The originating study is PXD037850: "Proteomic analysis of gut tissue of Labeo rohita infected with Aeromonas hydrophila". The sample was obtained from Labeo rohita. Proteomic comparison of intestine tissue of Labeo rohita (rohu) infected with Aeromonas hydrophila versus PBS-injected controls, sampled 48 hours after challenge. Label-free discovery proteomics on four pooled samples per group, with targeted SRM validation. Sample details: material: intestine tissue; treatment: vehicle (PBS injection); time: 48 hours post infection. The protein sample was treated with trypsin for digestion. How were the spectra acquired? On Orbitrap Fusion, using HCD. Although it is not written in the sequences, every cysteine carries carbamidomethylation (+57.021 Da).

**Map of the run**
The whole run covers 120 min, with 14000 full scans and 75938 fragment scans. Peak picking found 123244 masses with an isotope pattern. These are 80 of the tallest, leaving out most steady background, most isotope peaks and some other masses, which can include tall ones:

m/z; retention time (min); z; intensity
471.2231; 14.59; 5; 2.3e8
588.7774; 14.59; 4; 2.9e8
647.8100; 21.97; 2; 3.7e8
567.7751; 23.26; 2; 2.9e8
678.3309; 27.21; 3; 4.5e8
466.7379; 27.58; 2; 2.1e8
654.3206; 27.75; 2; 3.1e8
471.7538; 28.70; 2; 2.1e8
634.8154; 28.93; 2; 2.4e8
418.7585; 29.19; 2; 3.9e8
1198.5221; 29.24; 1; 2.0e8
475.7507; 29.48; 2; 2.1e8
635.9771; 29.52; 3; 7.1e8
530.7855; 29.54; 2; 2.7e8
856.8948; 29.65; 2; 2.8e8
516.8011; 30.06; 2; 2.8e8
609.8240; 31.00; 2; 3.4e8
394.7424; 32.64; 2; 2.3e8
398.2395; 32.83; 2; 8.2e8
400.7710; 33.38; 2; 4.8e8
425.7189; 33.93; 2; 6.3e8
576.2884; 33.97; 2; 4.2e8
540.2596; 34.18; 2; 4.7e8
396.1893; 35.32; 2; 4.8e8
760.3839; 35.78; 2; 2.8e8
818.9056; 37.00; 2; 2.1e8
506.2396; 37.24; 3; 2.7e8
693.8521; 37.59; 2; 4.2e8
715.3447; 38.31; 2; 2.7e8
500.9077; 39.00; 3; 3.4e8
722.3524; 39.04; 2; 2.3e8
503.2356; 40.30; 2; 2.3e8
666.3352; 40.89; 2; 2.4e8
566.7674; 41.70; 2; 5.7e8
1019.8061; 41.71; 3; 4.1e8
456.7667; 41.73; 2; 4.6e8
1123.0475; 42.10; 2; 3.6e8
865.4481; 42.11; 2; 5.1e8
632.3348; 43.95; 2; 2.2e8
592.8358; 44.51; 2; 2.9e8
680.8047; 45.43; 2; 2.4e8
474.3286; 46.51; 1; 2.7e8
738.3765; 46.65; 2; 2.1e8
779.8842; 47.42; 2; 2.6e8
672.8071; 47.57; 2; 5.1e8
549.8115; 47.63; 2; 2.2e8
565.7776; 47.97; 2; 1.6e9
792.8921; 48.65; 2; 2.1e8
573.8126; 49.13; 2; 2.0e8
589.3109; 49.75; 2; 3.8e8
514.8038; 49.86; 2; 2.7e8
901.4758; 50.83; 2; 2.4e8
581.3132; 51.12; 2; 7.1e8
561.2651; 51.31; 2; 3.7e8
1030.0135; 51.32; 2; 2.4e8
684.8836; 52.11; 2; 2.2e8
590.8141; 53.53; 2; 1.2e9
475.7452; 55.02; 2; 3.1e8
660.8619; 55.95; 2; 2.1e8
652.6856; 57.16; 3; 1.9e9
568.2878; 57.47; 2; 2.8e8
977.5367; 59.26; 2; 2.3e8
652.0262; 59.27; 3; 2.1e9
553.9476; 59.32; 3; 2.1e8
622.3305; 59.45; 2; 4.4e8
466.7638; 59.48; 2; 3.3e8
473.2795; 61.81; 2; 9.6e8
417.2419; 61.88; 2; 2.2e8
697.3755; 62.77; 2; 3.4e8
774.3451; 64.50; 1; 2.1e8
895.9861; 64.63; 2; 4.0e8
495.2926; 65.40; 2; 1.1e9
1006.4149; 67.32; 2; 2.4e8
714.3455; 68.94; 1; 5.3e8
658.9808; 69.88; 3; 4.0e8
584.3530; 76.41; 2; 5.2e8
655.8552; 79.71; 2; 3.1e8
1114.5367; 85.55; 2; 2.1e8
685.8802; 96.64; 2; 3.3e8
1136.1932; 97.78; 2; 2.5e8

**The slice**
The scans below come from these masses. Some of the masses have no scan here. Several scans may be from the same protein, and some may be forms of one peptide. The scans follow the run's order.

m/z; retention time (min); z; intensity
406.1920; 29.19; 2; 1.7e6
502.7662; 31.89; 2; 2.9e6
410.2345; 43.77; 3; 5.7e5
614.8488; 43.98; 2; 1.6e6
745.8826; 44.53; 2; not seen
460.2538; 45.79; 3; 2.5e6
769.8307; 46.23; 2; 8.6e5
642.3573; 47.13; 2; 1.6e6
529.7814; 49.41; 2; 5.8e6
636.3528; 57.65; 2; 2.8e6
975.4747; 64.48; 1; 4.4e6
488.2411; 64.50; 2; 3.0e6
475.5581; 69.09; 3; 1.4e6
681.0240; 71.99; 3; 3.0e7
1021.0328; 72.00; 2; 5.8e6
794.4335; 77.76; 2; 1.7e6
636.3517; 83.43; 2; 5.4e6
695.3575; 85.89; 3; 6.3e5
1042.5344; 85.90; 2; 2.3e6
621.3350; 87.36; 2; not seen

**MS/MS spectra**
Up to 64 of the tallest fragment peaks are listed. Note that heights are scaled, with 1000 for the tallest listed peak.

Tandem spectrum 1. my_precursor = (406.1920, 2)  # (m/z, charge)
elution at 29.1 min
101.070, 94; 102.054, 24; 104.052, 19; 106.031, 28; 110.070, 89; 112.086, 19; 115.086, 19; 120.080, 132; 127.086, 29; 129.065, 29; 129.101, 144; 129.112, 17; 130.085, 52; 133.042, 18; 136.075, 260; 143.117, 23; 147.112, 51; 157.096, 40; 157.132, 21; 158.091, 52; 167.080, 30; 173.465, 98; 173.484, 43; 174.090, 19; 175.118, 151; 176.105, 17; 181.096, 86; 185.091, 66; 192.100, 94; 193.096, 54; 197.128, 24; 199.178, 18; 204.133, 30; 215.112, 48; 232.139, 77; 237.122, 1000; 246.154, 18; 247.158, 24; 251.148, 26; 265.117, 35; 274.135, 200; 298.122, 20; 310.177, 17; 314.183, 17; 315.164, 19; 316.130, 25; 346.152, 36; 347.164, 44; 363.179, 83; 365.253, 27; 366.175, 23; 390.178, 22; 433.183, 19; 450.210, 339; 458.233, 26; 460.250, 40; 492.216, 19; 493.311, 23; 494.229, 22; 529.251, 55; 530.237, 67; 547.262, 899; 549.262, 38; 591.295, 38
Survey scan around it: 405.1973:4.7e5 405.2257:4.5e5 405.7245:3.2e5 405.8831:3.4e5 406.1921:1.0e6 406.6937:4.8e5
Suggested sequence: TYPSMGR
Reliability: confident
Protein: Synaptophysin 1 (ROHU_015057, A0A498NS18)
Annotated peaks: 237.12 a2, 547.26 y5, 450.21 y4, 136.08 imm(Y), 274.14 y5^2+, 175.12 y1, 363.18 y3, 232.14 y2, 530.24 y5-NH3, 185.09 int(PS), 529.25 y5-H2O, 158.09 y1-NH3, 215.11 y2-NH3, 157.10 int(PS-CO), 346.15 y3-NH3, 265.12 b2, 167.08 int(PS-H2O), 316.13 int(PSM), 298.12 int(PSM-H2O), 104.05 imm(M), 112.09 imm(R-NH3), 433.18 y4-NH3, 129.11 imm(R)

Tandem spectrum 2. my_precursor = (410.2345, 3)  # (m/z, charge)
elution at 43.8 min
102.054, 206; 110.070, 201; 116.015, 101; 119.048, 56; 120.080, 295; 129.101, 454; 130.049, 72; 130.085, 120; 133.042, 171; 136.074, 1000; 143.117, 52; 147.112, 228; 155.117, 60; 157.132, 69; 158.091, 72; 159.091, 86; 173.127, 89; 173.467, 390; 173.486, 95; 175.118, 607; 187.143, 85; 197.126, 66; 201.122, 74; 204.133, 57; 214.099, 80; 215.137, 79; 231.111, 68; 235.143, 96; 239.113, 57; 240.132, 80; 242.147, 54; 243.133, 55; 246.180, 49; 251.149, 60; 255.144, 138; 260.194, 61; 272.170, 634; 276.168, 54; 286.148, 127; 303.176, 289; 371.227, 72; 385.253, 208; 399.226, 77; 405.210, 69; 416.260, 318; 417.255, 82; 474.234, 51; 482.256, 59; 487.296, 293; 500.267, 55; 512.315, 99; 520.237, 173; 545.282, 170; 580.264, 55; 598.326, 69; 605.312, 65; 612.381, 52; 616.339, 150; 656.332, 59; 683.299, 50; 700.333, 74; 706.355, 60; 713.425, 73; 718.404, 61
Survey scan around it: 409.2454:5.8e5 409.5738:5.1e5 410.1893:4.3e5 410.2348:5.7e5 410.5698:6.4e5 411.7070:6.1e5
Suggested sequence: IKELEEALQR
Reliability: confident
Protein: Keratin, type II cytoskeletal 8 (H4Q32_012268, A0ABQ8MPB2) (or a close relative)
Annotated peaks: 175.12 y1, 416.26 y3, 487.30 y4, 303.18 y2, 102.05 imm(E), 616.34 y5, 286.15 y2-NH3, 371.23 b3, 158.09 y1-NH3, 598.33 y5-H2O, 500.27 int(KELE)

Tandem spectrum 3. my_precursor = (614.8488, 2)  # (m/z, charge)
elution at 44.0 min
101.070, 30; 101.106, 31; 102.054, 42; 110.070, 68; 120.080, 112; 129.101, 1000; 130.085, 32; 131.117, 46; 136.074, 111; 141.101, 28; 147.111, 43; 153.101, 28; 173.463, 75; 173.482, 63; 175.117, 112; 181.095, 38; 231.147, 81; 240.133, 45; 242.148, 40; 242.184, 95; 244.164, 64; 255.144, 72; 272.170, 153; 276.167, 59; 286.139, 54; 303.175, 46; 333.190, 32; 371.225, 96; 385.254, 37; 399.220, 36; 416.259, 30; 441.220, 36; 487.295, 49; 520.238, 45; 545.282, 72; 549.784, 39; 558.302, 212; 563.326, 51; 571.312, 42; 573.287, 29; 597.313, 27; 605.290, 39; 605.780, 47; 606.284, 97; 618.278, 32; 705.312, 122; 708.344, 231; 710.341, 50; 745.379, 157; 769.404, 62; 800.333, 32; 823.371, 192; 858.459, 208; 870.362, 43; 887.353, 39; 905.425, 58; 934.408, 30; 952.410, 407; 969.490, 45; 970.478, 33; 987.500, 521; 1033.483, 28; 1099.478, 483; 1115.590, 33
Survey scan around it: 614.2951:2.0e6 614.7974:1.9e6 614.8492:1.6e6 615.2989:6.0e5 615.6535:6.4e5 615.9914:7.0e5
Same neutral mass as scan 2, in a different charge state and at about the same time. The peaks in common include that scan's b3, y1, y2, y3 and y4.
Suggested sequence: IKELEEALQR
Reliability: confident
Protein: Keratin, type II cytoskeletal 8 (H4Q32_012268, A0ABQ8MPB2) (or a close relative)
Annotated peaks: 987.50 y8, 558.30 y9^2+, 858.46 y7, 745.38 y6, 175.12 y1, 371.23 b3, 242.18 b2, 487.30 y4, 303.18 y2, 969.49 y8-H2O, 102.05 imm(E), 549.78 y9-NH3^2+, 970.48 y8-NH3, 1115.59 y9, 101.11 imm(K), 101.07 imm(Q), 416.26 y3
Likely also present: KFEDYCIPR (2+), giving 272.17 y2, 276.17 b2, 385.25 y3, 520.24 b4, 545.28 y4, 708.34 y5, 823.37 y6, 952.41 y7, 1099.48 y8

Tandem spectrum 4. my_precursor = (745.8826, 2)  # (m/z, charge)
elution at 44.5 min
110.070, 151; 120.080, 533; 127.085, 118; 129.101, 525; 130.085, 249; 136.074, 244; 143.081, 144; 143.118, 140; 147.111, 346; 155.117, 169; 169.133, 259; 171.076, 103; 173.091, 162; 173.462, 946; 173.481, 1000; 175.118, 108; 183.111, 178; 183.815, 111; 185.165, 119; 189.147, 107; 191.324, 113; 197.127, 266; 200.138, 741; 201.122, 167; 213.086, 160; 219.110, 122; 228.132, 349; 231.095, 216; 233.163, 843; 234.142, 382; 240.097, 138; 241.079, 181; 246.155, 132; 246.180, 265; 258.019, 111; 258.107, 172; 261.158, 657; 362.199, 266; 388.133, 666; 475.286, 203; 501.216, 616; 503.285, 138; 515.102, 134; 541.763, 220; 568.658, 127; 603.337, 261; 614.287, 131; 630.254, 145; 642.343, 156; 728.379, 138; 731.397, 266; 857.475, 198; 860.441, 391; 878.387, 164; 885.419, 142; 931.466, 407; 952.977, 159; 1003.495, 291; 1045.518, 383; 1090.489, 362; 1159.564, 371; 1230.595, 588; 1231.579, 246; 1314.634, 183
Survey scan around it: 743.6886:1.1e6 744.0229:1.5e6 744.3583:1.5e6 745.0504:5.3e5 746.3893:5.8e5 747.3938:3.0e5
Suggested sequence: IFANNAEQQLQSK
Reliability: confident
Protein: PCI domain-containing protein 2 (ROHU_027437, A0A498MBR3)
Annotated peaks: 233.16 a2, 261.16 b2, 1230.60 y11, 120.08 imm(F), 129.10 y1-H2O, 931.47 y8, 860.44 y7, 1045.52 y9, 234.14 y2, 1159.56 y10, 147.11 y1, 731.40 y6, 362.20 y3, 603.34 y5, 130.09 y1-NH3, 475.29 y4, 614.29 b6-NH3

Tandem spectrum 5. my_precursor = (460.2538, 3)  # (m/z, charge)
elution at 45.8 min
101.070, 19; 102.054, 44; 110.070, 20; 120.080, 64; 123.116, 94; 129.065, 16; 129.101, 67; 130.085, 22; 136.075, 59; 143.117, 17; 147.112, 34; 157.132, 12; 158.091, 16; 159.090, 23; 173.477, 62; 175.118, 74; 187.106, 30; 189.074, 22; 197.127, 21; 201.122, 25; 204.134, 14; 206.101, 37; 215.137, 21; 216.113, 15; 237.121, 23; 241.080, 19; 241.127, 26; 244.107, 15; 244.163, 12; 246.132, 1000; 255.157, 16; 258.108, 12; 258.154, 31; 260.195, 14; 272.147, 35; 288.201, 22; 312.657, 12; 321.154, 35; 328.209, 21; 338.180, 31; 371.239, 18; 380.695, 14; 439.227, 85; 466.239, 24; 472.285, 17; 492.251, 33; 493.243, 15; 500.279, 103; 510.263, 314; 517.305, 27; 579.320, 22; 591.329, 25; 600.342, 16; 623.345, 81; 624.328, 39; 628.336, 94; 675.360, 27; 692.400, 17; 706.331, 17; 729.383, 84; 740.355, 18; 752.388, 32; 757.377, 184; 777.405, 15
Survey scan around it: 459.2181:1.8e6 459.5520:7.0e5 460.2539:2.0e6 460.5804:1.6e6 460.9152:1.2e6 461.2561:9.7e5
Suggested sequence: not identified

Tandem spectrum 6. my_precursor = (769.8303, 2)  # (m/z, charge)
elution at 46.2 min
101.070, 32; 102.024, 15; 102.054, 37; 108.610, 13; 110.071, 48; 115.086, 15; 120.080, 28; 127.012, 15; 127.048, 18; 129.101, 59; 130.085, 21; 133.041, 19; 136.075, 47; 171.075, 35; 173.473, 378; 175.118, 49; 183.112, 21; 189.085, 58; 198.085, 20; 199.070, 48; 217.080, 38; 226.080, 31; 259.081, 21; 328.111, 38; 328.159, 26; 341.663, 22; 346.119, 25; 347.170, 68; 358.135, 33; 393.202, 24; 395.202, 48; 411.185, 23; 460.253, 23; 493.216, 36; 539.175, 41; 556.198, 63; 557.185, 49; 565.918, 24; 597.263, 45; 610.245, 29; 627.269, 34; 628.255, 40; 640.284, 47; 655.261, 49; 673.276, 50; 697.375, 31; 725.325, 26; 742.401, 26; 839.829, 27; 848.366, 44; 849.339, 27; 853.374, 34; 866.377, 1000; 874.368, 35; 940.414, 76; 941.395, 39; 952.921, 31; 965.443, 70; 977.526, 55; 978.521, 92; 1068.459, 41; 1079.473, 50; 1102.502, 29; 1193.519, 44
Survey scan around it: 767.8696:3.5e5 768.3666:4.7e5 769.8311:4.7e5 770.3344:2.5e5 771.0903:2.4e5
Suggested sequence: ESENNVPEFGCTR
Reliability: confident
Protein: Serine protease inhibitor Kazal-type 1 (H4Q32_020953, A0ABQ8M202)
Annotated peaks: 866.38 y7, 965.44 y8, 556.20 b5-H2O, 189.09 a2, 1079.47 y9, 673.28 b6, 557.19 b5-NH3, 175.12 y1, 655.26 b6-H2O, 199.07 b2-H2O, 640.28 y5, 597.26 y10^2+, 848.37 y7-H2O, 1193.52 y10, 217.08 b2, 328.11 b3-H2O, 102.05 a1, 493.22 y4, 358.14 int(ENN), 120.08 imm(F), 849.34 y7-NH3, 328.16 int(NNV), 346.12 b3, 133.04 imm(C(cam))

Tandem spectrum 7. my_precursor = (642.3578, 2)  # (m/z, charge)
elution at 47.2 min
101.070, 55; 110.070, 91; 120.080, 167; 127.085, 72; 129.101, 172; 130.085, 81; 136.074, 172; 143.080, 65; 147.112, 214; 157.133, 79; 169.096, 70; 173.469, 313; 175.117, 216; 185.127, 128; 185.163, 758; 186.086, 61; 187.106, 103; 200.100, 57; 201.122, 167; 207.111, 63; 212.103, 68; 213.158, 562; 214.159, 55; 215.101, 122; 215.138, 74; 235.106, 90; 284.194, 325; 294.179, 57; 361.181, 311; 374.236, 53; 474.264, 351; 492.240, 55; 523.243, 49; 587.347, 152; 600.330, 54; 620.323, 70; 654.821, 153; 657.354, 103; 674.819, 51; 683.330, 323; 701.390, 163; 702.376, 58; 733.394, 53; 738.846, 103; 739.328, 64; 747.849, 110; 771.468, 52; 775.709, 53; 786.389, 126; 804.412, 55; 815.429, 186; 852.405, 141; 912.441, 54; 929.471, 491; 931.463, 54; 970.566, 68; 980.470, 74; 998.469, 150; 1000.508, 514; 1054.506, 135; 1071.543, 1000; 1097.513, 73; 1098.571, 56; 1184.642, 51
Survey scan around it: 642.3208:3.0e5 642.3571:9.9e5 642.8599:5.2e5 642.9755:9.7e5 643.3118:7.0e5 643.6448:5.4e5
Suggested sequence: VLAANNNIIGER
Reliability: confident
Protein: Inositol-1-monophosphatase (H4Q32_004112, A0ABQ8N0E1)
Annotated peaks: 1071.54 y10, 185.16 a2, 213.16 b2, 1000.51 y9, 929.47 y8, 474.26 y4, 284.19 b3, 361.18 y3, 175.12 y1, 815.43 y7, 701.39 y6, 587.35 y5, 185.13 int(LA), 157.13 int(LA-CO), 143.08 int(AA), 186.09 int(AN), 214.16 b2 isotope, 492.24 y9-NH3^2+, 912.44 y8-NH3

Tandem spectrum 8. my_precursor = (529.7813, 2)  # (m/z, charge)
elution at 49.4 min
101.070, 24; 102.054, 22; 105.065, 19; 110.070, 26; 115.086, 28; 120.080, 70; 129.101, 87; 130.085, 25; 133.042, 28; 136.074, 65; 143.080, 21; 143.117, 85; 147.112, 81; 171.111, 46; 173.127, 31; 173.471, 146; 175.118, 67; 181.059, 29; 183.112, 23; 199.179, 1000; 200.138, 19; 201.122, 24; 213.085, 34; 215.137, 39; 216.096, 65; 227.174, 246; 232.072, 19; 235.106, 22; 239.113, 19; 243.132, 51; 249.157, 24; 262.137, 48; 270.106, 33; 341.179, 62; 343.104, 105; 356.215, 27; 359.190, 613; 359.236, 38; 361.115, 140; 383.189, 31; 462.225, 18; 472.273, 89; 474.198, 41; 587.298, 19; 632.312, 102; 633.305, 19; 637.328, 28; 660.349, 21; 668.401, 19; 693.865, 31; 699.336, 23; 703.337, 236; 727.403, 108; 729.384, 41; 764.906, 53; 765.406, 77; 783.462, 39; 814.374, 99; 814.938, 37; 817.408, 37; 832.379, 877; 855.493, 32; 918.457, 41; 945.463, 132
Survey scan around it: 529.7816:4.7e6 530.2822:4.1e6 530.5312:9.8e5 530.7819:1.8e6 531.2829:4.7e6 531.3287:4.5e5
Suggested sequence: LIEACLPDK
Reliability: confident
Protein: Synaptophysin 1 (ROHU_015057, A0A498NS18)
Annotated peaks: 199.18 a2, 832.38 y7, 359.19 y3, 227.17 b2, 703.34 y6, 361.12 int(EAC), 945.46 y8, 343.10 int(EAC-H2O), 814.37 y7-H2O, 472.27 y4, 129.10 y1-H2O, 147.11 y1, 341.18 y3-H2O, 243.13 int(IE), 262.14 y2, 474.20 int(IEAC), 215.14 int(IE-CO), 213.09 int(PD), 133.04 imm(C(cam)), 356.22 b3, 130.09 y1-NH3, 102.05 imm(E), 232.07 int(AC)

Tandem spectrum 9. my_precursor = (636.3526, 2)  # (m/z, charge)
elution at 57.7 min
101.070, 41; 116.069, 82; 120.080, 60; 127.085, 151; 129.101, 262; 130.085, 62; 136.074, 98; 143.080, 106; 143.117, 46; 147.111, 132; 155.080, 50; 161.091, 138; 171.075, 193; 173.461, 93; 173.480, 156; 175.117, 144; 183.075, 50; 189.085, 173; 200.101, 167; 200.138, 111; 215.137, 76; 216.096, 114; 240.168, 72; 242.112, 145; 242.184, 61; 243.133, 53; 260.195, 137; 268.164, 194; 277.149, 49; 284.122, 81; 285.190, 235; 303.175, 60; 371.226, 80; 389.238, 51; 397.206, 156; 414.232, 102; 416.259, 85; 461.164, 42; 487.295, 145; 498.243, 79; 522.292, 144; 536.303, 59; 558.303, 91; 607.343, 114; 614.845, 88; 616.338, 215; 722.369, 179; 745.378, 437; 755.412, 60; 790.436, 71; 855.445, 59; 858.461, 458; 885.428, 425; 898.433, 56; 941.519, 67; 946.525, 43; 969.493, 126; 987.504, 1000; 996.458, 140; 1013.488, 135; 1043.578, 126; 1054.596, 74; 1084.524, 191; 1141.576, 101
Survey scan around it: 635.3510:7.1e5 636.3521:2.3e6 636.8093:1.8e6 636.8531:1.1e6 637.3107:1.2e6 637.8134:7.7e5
Relative to scan 3, this peptide measures about 43.01 Da heavier. Shared peaks include that scan's y1, y2, y3, y4, y6, y7, y8 and y9^2+. Moved by the same mass: that scan's b2 to 285.19, b3 to 414.23.
Suggested sequence: [Carbamyl]-IKELEEALQR
Reliability: fairly confident
Protein: Keratin, type II cytoskeletal 8 (H4Q32_012268, A0ABQ8MPB2) (or a close relative)
Annotated peaks: 987.50 y8, 858.46 y7, 745.38 y6, 129.10 a1, 285.19 b2, 616.34 y5, 268.16 b2-NH3, 397.21 b3-NH3, 487.30 y4, 175.12 y1, 969.49 y8-H2O, 414.23 b3, 558.30 y9^2+, 416.26 y3, 371.23 int(KEL), 215.14 int(EL-CO), 303.18 y2, 243.13 int(EL), 101.07 imm(Q)

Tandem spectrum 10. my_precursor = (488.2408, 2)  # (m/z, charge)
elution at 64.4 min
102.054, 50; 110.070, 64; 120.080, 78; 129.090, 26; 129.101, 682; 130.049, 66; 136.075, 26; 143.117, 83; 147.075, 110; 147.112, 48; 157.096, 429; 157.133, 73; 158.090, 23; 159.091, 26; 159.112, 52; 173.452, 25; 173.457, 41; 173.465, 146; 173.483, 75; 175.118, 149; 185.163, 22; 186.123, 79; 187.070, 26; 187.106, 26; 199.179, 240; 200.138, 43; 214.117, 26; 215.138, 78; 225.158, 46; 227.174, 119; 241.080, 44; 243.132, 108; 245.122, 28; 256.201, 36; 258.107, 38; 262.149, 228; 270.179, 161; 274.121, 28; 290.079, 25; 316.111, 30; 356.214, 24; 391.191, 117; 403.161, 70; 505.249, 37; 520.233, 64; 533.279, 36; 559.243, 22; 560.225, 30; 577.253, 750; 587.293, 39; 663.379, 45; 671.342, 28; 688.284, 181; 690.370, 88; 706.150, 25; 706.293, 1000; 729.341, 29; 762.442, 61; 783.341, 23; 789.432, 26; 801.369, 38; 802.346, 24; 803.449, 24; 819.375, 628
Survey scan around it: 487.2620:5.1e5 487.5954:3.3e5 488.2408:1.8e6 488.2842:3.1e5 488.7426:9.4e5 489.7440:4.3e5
Suggested sequence: [Carbamyl]-LLEGEESR
Reliability: fairly confident
Protein: Keratin, type II cytoskeletal 8 (H4Q32_012268, A0ABQ8MPB2) (or a close relative)
Annotated peaks: 706.29 y6, 577.25 y5, 129.10 a1, 819.38 y7, 157.10 b1, 262.15 y2, 688.28 y6-H2O, 270.18 b2, 175.12 y1, 391.19 y3, 243.13 int(LE), 215.14 int(LE-CO), 520.23 y4, 102.05 imm(E), 560.23 y5-NH3, 316.11 int(EGE), 245.12 y2-NH3, 187.07 int(EG), 802.35 y7-NH3, 158.09 y1-NH3, 783.34 b7-H2O, 559.24 y5-H2O

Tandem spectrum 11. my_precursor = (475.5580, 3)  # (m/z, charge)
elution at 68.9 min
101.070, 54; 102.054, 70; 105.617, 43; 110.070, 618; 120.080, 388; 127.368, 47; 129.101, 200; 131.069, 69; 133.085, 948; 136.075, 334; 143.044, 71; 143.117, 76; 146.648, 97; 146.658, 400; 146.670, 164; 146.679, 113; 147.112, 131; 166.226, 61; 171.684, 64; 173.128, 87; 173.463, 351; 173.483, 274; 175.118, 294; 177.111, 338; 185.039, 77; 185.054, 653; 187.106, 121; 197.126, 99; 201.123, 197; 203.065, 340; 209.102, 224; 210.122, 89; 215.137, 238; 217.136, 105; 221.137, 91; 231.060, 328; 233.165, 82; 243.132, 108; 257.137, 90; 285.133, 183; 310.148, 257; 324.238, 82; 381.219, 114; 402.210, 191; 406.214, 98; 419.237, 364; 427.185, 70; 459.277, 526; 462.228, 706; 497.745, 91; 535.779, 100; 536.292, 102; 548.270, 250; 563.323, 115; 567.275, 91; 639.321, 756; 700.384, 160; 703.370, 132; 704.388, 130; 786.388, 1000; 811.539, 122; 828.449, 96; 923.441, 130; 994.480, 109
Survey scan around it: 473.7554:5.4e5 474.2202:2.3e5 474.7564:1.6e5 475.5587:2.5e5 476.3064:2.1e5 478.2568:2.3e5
Suggested sequence: DDVTAHFGYPFR
Reliability: confident
Protein: Synaptophysin 1 (ROHU_015057, A0A498NS18)
Annotated peaks: 786.39 y6, 639.32 y5, 462.23 y7^2+, 110.07 imm(H), 120.08 imm(F), 419.24 y3, 203.07 a2, 136.08 imm(Y), 231.06 b2, 175.12 y1, 310.15 int(TAH), 548.27 y9^2+, 209.10 int(AH), 201.12 int(VT), 402.21 y3-NH3, 285.13 int(HF), 923.44 y7, 994.48 y8, 497.75 y8^2+, 257.14 int(HF-CO), 210.12 y3^2+, 173.13 int(VT-CO)

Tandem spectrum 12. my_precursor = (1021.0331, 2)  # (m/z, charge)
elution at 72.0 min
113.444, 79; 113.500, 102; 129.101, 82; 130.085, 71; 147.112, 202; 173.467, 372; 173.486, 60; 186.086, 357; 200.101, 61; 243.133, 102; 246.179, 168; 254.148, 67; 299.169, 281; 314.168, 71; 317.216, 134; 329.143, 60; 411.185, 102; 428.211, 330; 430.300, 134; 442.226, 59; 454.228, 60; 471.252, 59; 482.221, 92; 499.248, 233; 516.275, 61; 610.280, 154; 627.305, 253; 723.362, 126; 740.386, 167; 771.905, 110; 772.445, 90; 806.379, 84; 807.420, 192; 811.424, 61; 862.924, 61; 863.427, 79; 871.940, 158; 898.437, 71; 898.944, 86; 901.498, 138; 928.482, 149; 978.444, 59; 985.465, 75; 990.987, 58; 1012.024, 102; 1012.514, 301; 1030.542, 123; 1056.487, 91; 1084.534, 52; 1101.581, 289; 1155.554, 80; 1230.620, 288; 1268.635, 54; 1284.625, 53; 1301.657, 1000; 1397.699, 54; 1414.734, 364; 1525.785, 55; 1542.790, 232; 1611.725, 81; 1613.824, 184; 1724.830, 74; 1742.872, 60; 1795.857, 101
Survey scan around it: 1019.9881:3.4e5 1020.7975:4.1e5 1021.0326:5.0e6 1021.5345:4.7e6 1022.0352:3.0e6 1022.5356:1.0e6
Suggested sequence: ANLEAQIAEAEERGELAVK
Reliability: confident
Protein: Keratin, type II cytoskeletal 8 (H4Q32_012268, A0ABQ8MPB2) (or a close relative)
Annotated peaks: 1301.66 y12, 1414.73 y13, 186.09 b2, 428.21 b4, 1012.51 p-NH3^2+, 1101.58 y10, 1230.62 y11, 299.17 b3, 627.31 b6, 499.25 b5, 1542.79 y14, 147.11 y1, 807.42 y15^2+, 1613.82 y15, 246.18 y2, 740.39 b7, 871.94 y16^2+, 610.28 b6-NH3, 928.48 y17^2+, 901.50 y8, 317.22 y3, 430.30 y4, 723.36 b7-NH3, 1030.54 y9, 771.91 y14^2+, 243.13 int(LE), 1012.02 p-H2O^2+, 411.19 b4-NH3, 1795.86 b17, 482.22 b5-NH3, 898.94 b17^2+ isotope, 806.38 b15^2+, 129.10 y1-H2O, 863.43 y16-NH3^2+, 1724.83 b16, 314.17 int(LEA), 898.44 b17^2+, 130.09 y1-NH3, 200.10 int(AQ), 811.42 b8, 862.92 b16^2+, 329.14 int(EAQ), 1742.87 y16, 471.25 a5, 442.23 int(LEAQ), 1525.79 y14-NH3, 1284.63 y12-NH3

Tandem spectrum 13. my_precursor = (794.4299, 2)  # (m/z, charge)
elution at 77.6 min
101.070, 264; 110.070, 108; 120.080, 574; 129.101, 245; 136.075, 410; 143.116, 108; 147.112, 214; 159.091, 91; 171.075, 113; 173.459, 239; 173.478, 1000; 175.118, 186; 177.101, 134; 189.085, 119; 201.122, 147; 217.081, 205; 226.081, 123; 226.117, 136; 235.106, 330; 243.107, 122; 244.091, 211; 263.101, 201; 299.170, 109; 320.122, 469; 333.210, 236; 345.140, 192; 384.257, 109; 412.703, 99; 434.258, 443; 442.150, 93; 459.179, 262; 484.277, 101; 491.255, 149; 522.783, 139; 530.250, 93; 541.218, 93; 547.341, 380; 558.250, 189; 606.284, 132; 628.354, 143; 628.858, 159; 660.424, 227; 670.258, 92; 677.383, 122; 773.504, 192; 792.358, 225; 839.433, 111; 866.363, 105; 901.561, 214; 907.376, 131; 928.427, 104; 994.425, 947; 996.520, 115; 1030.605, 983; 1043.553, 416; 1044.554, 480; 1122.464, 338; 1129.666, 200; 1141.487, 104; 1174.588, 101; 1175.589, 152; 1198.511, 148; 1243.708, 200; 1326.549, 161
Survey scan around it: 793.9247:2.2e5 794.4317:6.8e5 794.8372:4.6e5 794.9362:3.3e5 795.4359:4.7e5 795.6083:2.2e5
Suggested sequence: TDQNVEQLIITSVK
Reliability: confident
Protein: Inositol-1-monophosphatase (H4Q32_004112, A0ABQ8N0E1)
Annotated peaks: 1030.61 y9, 434.26 y4, 547.34 y5, 101.07 imm(Q), 459.18 b4, 129.10 y1-H2O, 333.21 y3, 660.42 y6, 147.11 y1, 901.56 y8, 217.08 b2, 1129.67 y10, 1243.71 y11, 345.14 b3, 773.50 y7, 558.25 b5, 677.38 y12-H2O^2+, 189.09 a2, 928.43 b8, 442.15 b4-NH3, 530.25 a5, 541.22 b5-NH3, 670.26 b6-NH3

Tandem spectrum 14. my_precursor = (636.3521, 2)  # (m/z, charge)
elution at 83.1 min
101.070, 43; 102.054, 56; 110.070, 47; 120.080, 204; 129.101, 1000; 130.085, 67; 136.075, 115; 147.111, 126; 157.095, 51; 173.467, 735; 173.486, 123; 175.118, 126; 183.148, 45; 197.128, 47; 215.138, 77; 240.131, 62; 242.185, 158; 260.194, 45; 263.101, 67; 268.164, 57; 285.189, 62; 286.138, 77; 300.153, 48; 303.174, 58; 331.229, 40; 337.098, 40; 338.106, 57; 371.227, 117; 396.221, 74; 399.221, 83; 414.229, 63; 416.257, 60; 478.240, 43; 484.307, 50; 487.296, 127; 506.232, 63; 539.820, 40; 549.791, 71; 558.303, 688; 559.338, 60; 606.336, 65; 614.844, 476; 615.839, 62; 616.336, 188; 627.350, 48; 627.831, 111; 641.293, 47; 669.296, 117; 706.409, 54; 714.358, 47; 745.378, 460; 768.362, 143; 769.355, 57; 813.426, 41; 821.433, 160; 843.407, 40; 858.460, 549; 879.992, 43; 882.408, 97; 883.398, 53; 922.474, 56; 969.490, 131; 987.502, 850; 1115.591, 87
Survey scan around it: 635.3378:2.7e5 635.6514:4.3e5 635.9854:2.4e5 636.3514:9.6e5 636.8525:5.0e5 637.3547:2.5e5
Same precursor as scan 9, but 25 min later. Recurring here: that scan's y2, y3, y4, y5, y6, y7, y8 and y9^2+.
Suggested sequence: [Carbamyl]-IKELEEALQR
Reliability: fairly confident
Protein: Keratin, type II cytoskeletal 8 (H4Q32_012268, A0ABQ8MPB2) (or a close relative)
Annotated peaks: 129.10 a1, 987.50 y8, 558.30 y9^2+, 858.46 y7, 745.38 y6, 616.34 y5, 768.36 b6-NH3, 969.49 y8-H2O, 487.30 y4, 175.12 y1, 371.23 int(KEL), 627.83 p-NH3^2+, 1115.59 y9, 396.22 b3-H2O, 549.79 y9-NH3^2+, 414.23 b3, 285.19 b2, 416.26 y3, 303.17 y2, 268.16 b2-NH3, 102.05 imm(E), 157.10 b1, 101.07 imm(Q)

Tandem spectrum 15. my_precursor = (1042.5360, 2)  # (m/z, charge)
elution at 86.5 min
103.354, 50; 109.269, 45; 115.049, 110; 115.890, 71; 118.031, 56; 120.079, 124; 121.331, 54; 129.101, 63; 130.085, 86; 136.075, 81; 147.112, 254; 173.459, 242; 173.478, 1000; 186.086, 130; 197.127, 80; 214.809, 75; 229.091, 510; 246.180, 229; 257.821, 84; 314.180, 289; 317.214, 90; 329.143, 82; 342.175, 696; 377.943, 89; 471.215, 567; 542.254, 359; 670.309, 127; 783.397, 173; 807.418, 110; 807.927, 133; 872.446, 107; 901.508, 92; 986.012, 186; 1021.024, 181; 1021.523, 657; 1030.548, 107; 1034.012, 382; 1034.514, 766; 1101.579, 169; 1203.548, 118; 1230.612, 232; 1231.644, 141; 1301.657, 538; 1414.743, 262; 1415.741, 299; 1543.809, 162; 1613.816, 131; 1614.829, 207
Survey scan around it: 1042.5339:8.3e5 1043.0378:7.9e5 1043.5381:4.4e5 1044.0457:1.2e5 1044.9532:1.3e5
Against scan 12, the neutral mass is about 43.01 Da heavier. The peaks in common include that scan's y8, y9, y10, y11, y12, y13, y15 and y15^2+. Shifted by that mass: scan 12's b2 to 229.09, b3 to 342.18, b4 to 471.22, b5 to 542.25, b6 to 670.31.
Suggested sequence: [Carbamyl]-ANLEAQIAEAEERGELAVK
Reliability: fairly confident
Protein: Keratin, type II cytoskeletal 8 (H4Q32_012268, A0ABQ8MPB2) (or a close relative)
Annotated peaks: 1034.51 p-NH3^2+ isotope, 342.18 b3, 471.22 b4, 1301.66 y12, 229.09 b2, 1034.01 p-NH3^2+, 542.25 b5, 1415.74 y13 isotope, 314.18 a3, 1414.74 y13, 147.11 y1, 1230.61 y11, 246.18 y2, 1614.83 y15 isotope, 783.40 b7, 1101.58 y10, 807.93 y15^2+ isotope, 1613.82 y15, 670.31 b6, 807.42 y15^2+, 115.05 b1, 1030.55 y9, 901.51 y8, 317.21 y3, 130.09 y1-NH3, 329.14 int(EAQ), 129.10 y1-H2O

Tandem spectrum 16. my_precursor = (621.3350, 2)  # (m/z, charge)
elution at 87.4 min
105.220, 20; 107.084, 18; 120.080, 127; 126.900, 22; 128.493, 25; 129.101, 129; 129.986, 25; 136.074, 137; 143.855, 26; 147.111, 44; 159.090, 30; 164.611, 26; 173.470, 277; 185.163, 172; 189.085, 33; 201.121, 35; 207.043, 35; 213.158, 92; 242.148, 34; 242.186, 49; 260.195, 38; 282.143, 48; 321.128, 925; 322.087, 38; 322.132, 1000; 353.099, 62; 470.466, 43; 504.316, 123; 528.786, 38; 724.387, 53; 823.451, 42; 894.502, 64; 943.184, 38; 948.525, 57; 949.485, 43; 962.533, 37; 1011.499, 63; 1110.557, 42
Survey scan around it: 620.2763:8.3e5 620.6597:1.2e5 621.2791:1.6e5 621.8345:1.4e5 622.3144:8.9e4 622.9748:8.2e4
Suggested sequence: unknown

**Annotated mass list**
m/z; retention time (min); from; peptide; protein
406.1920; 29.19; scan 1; TYPSMGR; Synaptophysin 1 (A0A498NS18)
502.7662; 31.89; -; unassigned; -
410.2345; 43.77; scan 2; IKELEEALQR; Keratin, type II cytoskeletal 8 (A0ABQ8MPB2) (or a close relative)
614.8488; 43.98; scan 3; IKELEEALQR; Keratin, type II cytoskeletal 8 (A0ABQ8MPB2) (or a close relative)
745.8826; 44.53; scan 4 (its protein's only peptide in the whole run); IFANNAEQQLQSK; PCI domain-containing protein 2 (A0A498MBR3) (rests on one peptide)
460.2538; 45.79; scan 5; unassigned; -
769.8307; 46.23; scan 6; ESENNVPEFGCTR; Serine protease inhibitor Kazal-type 1 (A0ABQ8M202)
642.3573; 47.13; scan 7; VLAANNNIIGER; Inositol-1-monophosphatase (A0ABQ8N0E1)
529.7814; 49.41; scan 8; LIEACLPDK; Synaptophysin 1 (A0A498NS18)
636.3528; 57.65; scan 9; [Carbamyl]-IKELEEALQR; Keratin, type II cytoskeletal 8 (A0ABQ8MPB2) (or a close relative)
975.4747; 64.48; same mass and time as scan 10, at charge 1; [Carbamyl]-LLEGEESR; Keratin, type II cytoskeletal 8 (A0ABQ8MPB2) (or a close relative)
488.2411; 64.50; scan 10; [Carbamyl]-LLEGEESR; Keratin, type II cytoskeletal 8 (A0ABQ8MPB2) (or a close relative)
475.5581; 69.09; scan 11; DDVTAHFGYPFR; Synaptophysin 1 (A0A498NS18)
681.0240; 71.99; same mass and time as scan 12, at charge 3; ANLEAQIAEAEERGELAVK; Keratin, type II cytoskeletal 8 (A0ABQ8MPB2) (or a close relative)
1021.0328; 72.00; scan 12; ANLEAQIAEAEERGELAVK; Keratin, type II cytoskeletal 8 (A0ABQ8MPB2) (or a close relative)
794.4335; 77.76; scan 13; TDQNVEQLIITSVK; Inositol-1-monophosphatase (A0ABQ8N0E1)
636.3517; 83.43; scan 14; [Carbamyl]-IKELEEALQR; Keratin, type II cytoskeletal 8 (A0ABQ8MPB2) (or a close relative)
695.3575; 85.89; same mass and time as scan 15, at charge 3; [Carbamyl]-ANLEAQIAEAEERGELAVK; Keratin, type II cytoskeletal 8 (A0ABQ8MPB2) (or a close relative)
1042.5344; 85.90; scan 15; [Carbamyl]-ANLEAQIAEAEERGELAVK; Keratin, type II cytoskeletal 8 (A0ABQ8MPB2) (or a close relative)
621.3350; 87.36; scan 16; unassigned; -

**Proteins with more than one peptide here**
- Scans 1, 8 and 11: 3 peptides of Synaptophysin 1 (ROHU_015057, A0A498NS18). These scans cover residues 51-62, 162-170 and 175-181 of its 222 residues.
- Scans 2, 3, 9, 10, 12, 14 and 15: 3 peptides of Keratin, type II cytoskeletal 8 (H4Q32_012268, A0ABQ8MPB2). These scans cover residues 364-382, 388-397 and 429-436 of its 508 residues.
- Scans 7 and 13: 2 peptides of Inositol-1-monophosphatase (H4Q32_004112, A0ABQ8N0E1). These scans cover residues 46-59 and 228-239 of its 260 residues.